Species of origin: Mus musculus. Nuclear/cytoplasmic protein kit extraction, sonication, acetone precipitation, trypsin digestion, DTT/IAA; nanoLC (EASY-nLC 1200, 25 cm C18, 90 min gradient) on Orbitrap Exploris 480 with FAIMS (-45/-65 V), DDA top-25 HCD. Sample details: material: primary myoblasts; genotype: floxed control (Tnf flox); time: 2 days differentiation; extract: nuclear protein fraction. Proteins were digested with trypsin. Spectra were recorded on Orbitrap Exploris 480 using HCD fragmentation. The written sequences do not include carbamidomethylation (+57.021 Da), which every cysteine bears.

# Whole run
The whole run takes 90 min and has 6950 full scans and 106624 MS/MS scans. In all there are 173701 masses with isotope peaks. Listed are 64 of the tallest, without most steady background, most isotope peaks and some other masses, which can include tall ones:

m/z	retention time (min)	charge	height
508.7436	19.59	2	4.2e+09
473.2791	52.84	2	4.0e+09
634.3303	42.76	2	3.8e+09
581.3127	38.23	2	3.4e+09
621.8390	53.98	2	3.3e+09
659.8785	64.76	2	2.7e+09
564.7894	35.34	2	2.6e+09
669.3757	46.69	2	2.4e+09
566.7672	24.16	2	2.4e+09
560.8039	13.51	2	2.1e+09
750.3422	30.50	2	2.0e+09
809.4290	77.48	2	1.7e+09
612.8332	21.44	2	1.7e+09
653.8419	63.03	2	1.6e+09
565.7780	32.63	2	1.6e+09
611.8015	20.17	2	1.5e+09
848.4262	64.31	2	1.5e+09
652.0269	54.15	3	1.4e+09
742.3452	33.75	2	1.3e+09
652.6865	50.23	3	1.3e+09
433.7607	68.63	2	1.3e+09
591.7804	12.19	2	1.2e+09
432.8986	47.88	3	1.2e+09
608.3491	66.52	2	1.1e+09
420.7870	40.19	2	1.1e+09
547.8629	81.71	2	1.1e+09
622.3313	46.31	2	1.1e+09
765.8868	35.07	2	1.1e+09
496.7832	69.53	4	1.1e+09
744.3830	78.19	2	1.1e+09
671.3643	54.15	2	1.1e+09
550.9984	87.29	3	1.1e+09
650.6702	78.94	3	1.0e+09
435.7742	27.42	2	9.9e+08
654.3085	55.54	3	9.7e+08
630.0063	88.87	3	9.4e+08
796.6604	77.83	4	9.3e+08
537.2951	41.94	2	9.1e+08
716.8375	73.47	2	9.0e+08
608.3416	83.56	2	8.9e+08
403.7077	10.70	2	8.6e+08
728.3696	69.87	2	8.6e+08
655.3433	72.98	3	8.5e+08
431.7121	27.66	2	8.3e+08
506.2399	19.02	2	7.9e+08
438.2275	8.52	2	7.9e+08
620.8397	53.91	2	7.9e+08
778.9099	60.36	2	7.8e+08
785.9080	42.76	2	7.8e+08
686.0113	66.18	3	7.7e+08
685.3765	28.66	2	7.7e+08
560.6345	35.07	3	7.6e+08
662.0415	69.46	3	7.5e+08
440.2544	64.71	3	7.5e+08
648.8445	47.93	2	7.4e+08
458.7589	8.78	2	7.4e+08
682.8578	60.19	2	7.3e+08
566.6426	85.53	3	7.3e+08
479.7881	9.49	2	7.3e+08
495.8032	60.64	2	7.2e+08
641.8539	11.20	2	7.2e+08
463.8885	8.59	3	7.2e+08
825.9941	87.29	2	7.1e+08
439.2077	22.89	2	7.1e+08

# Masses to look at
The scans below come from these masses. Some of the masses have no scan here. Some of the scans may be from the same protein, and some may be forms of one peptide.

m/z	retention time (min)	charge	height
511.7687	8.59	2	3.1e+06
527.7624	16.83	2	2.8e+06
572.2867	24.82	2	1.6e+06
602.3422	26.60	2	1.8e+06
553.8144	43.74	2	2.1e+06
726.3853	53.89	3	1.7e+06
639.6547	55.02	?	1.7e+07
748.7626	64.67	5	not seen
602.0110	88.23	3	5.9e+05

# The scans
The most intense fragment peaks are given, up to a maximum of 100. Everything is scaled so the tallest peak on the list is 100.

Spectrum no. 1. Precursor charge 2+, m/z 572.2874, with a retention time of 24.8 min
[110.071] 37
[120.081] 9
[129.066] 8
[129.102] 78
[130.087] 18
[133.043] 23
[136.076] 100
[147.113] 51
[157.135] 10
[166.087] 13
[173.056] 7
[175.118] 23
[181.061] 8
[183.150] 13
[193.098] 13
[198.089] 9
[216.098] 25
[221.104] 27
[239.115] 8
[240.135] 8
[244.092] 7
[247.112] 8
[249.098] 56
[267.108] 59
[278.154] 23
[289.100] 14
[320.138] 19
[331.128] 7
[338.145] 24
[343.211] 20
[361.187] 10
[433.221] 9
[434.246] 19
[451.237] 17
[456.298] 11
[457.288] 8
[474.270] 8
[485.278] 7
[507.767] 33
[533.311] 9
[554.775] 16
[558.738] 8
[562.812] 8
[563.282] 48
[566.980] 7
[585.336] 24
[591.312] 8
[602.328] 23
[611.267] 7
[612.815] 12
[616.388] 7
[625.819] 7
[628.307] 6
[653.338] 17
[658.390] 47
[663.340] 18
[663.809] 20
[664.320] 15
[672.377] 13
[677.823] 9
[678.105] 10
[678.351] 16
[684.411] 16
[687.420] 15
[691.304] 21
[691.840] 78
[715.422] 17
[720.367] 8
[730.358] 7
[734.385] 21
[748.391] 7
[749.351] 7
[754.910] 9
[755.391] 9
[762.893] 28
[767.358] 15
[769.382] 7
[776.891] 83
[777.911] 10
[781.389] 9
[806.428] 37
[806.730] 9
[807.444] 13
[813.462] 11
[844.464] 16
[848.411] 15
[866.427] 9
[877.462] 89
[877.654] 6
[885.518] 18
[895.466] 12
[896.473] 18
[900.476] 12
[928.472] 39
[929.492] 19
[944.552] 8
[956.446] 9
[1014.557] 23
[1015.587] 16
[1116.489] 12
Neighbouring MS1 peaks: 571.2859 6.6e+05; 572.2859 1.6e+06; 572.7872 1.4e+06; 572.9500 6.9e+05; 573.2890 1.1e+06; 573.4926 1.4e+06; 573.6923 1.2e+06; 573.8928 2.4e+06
Ion assignments: {"y1 +K": 147.113, "y2 +M": 278.154, "y4 +GV": 434.246, "y5 +V": 533.311, "y7 +LC": 806.428, "y8 +A": 877.462, "y9++ +H": 507.767, "b2 +EH": 267.108, "b3 +A": 338.145, "b4 +L": 451.237, "b5 +C": 611.267, "b7 +VG": 767.358, "b8 +V": 866.427, "y1-H2O": 129.102, "y1-NH3": 130.087, "b2-H2O": 249.098, "b3-H2O": 320.138, "b4-H2O": 433.221, "b7-H2O": 749.351, "b8-H2O": 848.411, "a2": 239.115, "prec-H2O++": 563.282, "imm(H)": 110.071, "imm(C(cam))": 133.043}
Assignment: EHALCVGVMK
Certainty: 99%

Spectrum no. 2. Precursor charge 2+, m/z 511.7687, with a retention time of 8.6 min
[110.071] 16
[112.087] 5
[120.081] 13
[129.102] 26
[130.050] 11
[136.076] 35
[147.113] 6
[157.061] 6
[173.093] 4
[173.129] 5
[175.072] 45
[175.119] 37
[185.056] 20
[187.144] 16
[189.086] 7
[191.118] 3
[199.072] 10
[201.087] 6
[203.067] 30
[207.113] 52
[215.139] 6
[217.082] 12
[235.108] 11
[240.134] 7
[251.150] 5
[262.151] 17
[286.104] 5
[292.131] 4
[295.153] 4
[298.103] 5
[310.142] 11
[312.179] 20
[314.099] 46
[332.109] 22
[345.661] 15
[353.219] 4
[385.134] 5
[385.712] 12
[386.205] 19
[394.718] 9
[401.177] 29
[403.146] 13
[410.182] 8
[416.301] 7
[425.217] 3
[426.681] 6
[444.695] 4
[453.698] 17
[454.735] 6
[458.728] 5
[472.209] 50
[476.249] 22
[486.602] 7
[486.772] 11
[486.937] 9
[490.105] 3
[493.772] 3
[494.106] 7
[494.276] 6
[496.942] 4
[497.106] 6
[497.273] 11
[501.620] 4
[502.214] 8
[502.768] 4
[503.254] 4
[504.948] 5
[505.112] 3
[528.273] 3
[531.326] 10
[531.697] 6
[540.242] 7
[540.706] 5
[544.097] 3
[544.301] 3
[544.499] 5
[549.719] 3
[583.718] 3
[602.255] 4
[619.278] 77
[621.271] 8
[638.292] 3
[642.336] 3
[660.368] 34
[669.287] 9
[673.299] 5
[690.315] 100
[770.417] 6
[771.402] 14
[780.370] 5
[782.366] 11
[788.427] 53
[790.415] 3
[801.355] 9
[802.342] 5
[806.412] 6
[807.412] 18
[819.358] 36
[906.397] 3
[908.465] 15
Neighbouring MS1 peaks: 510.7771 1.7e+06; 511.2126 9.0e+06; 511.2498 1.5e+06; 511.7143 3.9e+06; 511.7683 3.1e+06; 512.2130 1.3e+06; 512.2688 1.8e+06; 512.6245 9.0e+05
Ion assignments: {"y1 +R": 175.119, "y3 +LK": 416.301, "y4 +D": 531.326, "y5 +E": 660.368, "y6 +Q": 788.427, "y6++": 394.718, "y7++ +Y": 476.249, "b2 +AY": 235.108, "y6-H2O": 770.417, "y6-NH3": 771.402, "y6-H2O++": 385.712, "y6-NH3++": 386.205, "a2": 207.113, "prec-NH3++": 503.254, "imm(R-NH3)": 112.087, "imm(Y)": 136.076}
Assignment: AYQEDLKR
Certainty: 99%
Probably mixed in: DSEAFCHR (2+, m/z 511.21): b2 203.067, y2 312.179, b3 332.109, b4 403.146, y3 472.209, y4 619.278, y5 690.315, y6 819.358

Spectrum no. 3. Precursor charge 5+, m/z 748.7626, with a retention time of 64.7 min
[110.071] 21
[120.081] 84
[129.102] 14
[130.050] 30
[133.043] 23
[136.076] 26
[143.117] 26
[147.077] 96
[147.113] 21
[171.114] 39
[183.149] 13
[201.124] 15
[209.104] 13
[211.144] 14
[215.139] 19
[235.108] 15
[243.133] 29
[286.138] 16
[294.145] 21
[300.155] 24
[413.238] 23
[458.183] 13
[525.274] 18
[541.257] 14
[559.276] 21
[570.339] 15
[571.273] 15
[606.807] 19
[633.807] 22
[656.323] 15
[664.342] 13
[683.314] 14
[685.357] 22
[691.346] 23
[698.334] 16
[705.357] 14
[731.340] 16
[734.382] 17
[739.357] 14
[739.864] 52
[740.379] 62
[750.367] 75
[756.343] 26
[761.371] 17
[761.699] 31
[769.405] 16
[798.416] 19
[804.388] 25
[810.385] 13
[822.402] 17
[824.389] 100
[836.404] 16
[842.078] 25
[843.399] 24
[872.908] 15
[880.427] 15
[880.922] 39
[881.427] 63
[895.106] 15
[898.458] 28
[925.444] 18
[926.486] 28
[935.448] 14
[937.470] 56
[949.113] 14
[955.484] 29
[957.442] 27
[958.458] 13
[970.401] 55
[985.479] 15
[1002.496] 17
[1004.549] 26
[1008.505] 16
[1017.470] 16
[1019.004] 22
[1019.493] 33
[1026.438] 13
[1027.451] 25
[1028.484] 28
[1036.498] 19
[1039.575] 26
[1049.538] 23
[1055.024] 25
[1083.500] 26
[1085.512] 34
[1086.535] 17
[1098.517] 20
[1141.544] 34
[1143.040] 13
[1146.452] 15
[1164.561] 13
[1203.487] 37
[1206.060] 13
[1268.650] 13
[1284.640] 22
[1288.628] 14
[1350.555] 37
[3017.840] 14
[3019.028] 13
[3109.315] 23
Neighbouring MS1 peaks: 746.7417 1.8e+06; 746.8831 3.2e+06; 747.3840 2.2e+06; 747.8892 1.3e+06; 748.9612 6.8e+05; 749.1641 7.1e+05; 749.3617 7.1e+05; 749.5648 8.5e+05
Ion assignments: {"y1 +K": 147.113, "y14++": 824.389, "y15++ +L": 880.922, "y16++ +I": 937.470, "y17++ +Y": 1019.004, "y20++ +SSA": 1141.544, "y20+++": 761.371, "y21++ +E": 1206.060, "y21+++": 804.388, "y22+++ +L": 842.078, "b5": 559.276, "b6 +P": 656.323, "b7 +L": 769.405, "b8 +E": 898.458, "y1-H2O": 129.102, "y9-H2O": 1027.451, "y12-H2O++": 698.334, "b5-H2O": 541.257, "b8-H2O": 880.427, "b8-NH3": 881.427, "imm(H)": 110.071, "imm(C(cam))": 133.043, "imm(Y)": 136.076, "y20+++ isotope": 761.699}
Assignment: QLSETPLECSALESSAYILPHRPDNIESCTHGK
Certainty: 90%

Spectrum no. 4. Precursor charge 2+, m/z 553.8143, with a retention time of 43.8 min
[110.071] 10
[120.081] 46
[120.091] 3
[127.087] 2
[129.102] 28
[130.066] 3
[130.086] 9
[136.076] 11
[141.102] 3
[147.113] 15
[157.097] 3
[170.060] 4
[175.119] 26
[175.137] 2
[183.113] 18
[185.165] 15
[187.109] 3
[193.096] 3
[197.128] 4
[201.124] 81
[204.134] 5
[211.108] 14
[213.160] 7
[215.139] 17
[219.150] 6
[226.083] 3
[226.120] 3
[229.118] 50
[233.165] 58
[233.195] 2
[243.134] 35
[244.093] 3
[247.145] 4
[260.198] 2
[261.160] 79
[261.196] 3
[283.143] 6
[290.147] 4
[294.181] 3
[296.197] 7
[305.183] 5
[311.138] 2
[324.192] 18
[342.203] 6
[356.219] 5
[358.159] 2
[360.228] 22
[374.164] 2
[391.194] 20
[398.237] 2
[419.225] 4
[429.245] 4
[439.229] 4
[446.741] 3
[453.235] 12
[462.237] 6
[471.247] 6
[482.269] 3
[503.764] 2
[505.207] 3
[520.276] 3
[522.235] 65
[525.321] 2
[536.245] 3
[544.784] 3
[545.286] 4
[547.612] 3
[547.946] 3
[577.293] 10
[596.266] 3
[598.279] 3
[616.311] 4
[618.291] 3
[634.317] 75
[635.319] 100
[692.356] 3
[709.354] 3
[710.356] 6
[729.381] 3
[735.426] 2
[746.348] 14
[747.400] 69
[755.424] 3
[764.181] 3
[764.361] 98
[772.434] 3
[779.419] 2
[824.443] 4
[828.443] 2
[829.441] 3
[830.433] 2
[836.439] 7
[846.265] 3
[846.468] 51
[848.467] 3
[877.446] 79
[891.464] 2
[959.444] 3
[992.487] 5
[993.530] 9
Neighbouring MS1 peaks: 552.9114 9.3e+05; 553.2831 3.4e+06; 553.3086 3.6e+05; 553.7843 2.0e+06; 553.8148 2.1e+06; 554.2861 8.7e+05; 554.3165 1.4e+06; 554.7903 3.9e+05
Ion assignments: {"y1 +K": 147.113, "y2 +G": 204.134, "y3 +T": 305.183, "y4 +N": 419.225, "y5 +T": 520.276, "y6 +G": 577.293, "y7 +G": 634.317, "y8 +I": 747.400, "y9 +V": 846.468, "y10 +F": 993.530, "b2 +LF": 261.160, "b3 +V": 360.228, "y1-H2O": 129.102, "y1-NH3": 130.086, "y2-NH3": 187.109, "y7-H2O": 616.311, "y9-NH3": 829.441, "a2": 233.165, "int(GTNT)": 374.164, "imm(F)": 120.081}
Assignment: LFVIGGTNTGK
Certainty: 99%

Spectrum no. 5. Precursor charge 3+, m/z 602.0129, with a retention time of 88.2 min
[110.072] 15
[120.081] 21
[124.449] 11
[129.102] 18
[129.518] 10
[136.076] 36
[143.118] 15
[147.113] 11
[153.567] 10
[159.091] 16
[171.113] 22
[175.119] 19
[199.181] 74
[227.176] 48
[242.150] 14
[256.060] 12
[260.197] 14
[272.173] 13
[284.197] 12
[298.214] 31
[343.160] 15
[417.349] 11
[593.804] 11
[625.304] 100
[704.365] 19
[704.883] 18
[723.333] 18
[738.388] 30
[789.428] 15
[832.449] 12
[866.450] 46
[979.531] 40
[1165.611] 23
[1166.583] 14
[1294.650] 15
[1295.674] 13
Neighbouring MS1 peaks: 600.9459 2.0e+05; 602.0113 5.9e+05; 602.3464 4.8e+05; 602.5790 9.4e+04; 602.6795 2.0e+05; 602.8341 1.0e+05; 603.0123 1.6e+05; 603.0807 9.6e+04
Ion assignments: {"y1 +R": 175.119, "y5": 625.304, "y6 +L": 738.388, "y7 +Q": 866.450, "y8 +L": 979.531, "y9 +W": 1165.611, "y10 +E": 1294.650, "y11++ +L": 704.365, "y13++ +AV": 789.428, "b2 +IL": 227.176, "b3 +A": 298.214, "a2": 199.181, "int(AV-CO)": 143.118, "int(AV)": 171.113, "int(LQ)": 242.150, "int(LAV)": 284.197, "imm(H)": 110.072, "imm(W)": 159.091}
Assignment: ILAVLEWLQLPSHER
Certainty: 99%

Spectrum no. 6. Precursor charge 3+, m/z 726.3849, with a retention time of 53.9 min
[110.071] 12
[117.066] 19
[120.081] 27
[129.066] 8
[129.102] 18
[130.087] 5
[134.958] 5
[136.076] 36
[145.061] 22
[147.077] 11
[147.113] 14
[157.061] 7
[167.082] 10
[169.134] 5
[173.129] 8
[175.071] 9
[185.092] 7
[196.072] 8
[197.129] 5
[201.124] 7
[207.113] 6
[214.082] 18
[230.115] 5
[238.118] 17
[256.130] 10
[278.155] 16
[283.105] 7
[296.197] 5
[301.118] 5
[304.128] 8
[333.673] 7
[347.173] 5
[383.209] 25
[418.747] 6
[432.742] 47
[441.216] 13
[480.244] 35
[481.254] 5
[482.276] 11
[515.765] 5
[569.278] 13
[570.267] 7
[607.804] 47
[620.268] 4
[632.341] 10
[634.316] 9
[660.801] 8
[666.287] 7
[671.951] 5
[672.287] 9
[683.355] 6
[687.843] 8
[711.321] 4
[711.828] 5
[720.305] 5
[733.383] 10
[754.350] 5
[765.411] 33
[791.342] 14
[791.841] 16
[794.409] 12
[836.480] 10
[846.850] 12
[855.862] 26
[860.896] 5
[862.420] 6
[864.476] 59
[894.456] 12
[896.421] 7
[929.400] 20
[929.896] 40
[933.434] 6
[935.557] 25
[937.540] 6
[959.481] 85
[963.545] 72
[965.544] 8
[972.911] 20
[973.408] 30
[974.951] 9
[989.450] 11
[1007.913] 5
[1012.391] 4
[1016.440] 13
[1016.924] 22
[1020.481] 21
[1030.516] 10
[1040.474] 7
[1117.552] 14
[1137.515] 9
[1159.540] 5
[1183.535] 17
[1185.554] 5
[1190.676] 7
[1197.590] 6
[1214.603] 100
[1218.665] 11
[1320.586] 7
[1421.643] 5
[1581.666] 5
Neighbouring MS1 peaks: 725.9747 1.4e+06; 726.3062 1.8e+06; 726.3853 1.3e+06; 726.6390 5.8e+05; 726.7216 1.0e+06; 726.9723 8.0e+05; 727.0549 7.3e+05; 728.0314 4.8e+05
Ion assignments: {"y5": 634.316, "y6 +V": 733.383, "y7 +E": 862.420, "y8 +P": 959.481, "y8++": 480.244, "y9 +A": 1030.516, "y9++": 515.765, "y10 +S": 1117.552, "y11 +P": 1214.603, "y11++": 607.804, "b6++": 333.673, "b7 +V": 765.411, "b7++": 383.209, "b8 +V": 864.476, "b8++": 432.742, "b9 +V": 963.545, "b9++": 482.276, "b12 +PSA": 1218.665, "a8": 836.480, "a12": 1190.676, "int(PS-H2O)": 167.082, "int(PV-CO)": 169.134, "int(PS)": 185.092, "int(PV)": 197.129, "int(PSA-H2O)": 238.118, "int(PSA)": 256.130, "int(PVV)": 296.197}
Assignment: SRPPMPVVVPSAPEVQETTR
Certainty: 99%
Probably mixed in: GSSSFECTHYSSYLEYMK (3+, m/z 725.97): b2 145.061, y1 147.113, y2 278.155, y3 441.216, y7 933.434, y9 1183.535, y10 1320.586, y11 1421.643, y12 1581.666

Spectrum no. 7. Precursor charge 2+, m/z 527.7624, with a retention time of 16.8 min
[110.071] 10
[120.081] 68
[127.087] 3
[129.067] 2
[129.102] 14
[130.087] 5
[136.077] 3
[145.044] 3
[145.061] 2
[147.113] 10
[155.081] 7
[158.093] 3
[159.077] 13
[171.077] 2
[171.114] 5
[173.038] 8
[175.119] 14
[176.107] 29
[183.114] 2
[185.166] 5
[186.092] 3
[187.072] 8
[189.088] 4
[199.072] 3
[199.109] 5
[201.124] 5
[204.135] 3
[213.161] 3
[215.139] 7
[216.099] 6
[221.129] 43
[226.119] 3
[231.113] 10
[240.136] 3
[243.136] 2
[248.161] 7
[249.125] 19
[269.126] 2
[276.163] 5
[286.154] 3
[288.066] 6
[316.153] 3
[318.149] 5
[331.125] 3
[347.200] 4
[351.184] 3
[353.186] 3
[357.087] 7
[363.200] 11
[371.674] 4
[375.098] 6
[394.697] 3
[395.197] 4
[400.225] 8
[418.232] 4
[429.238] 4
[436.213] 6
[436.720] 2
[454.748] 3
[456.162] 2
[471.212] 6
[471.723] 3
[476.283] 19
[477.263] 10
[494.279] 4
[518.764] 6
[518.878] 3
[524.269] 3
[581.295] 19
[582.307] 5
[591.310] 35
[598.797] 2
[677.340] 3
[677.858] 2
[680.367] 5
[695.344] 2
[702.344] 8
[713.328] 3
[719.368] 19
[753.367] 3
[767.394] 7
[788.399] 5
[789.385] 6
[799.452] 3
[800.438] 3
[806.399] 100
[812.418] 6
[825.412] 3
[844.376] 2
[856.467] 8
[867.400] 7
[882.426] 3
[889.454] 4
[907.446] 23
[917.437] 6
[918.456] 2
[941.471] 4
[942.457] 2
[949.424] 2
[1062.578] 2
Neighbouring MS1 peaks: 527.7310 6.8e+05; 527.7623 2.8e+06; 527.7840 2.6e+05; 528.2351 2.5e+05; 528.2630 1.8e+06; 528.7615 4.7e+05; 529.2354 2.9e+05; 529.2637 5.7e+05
Ion assignments: {"y1 +R": 175.119, "y2 +T": 276.163, "y3 +S": 363.200, "y4 +L": 476.283, "y5 +D": 591.310, "y6 +Q": 719.368, "y7 +S": 806.399, "y8 +T": 907.446, "b2 +FT": 249.125, "y1-NH3": 158.093, "y6-NH3": 702.344, "y6-H2O++": 351.184, "y7-H2O": 788.399, "y7-H2O++": 394.697, "b2-H2O": 231.113, "b3-H2O": 318.149, "a2": 221.129, "int(TS-H2O)": 171.077, "int(LS-H2O)": 183.114, "int(TS)": 189.088, "int(LS)": 201.124, "int(SQ)": 216.099, "int(DLS)": 316.153, "int(SQD)": 331.125, "imm(F)": 120.081}
Assignment: FTSQDLSTR
Certainty: 99%

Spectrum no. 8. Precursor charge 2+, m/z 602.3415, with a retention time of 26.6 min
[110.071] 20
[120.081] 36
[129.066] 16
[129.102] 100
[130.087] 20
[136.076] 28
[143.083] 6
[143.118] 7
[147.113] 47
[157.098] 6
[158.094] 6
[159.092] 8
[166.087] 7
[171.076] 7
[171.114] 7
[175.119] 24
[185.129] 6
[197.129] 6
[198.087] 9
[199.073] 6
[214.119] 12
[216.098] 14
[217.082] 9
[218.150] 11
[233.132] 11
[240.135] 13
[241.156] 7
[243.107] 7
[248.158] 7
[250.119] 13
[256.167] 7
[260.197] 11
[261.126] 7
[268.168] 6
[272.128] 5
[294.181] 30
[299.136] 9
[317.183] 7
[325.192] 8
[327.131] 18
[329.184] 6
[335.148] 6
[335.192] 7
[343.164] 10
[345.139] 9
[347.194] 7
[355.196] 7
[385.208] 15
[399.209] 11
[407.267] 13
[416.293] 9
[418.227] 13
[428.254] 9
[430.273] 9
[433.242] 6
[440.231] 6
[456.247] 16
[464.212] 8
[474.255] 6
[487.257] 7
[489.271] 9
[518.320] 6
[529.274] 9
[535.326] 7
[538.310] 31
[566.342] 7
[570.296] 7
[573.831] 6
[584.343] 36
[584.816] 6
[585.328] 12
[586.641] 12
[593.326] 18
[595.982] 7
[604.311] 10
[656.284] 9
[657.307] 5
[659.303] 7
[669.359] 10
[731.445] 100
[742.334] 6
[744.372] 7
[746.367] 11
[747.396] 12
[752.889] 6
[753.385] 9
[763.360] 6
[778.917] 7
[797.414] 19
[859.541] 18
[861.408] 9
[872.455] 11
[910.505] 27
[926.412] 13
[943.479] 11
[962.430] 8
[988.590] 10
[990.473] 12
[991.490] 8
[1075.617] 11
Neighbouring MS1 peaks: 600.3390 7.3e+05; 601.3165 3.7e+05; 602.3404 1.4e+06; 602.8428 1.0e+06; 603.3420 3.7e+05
Ion assignments: {"y1 +K": 147.113, "y2 +F": 294.181, "y3 +L": 407.267, "y4 +Q": 535.326, "y6 +PV": 731.445, "y7 +K": 859.541, "y7++": 430.273, "y8 +E": 988.590, "y9 +S": 1075.617, "y9++": 538.310, "y10++ +A": 573.831, "b2 +GA": 129.066, "b3 +S": 216.098, "b4 +E": 345.139, "b6 +KP": 570.296, "b7 +V": 669.359, "b8 +Q": 797.414, "b8++": 399.209, "b9 +L": 910.505, "y1-H2O": 129.102, "y1-NH3": 130.087, "b3-H2O": 198.087, "b4-H2O": 327.131, "int(EKP)": 355.196, "imm(F)": 120.081}
Assignment: GASEKPVQLFK
Certainty: 99%

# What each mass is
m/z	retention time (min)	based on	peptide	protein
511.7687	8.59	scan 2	AYQEDLKR	Wbp4
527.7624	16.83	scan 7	FTSQDLSTR	Wdr89
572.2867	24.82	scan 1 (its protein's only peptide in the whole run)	EHALCVGVMK	Mcts2 (rests on one peptide)
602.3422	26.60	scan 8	GASEKPVQLFK	Wdr89
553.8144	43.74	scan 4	LFVIGGTNTGK	Wdr89
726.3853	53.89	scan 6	SRPPMPVVVPSAPEVQETTR	Neo1
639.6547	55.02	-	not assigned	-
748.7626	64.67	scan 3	QLSETPLECSALESSAYILPHRPDNIESCTHGK	Enpp1
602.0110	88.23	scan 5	ILAVLEWLQLPSHER	Enpp1

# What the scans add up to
- Scans 3 and 5: 2 peptides of Ectonucleotide pyrophosphatase/phosphodiesterase family member 1 (Enpp1, P06802). These scans cover residues 332-346 and 821-853 of its 906 residues.
- Scans 4, 7 and 8: 3 peptides of WD repeat-containing protein 89 (Wdr89, Q9D0R9). These scans cover residues 101-111, 150-158 and 288-298 of its 386 residues.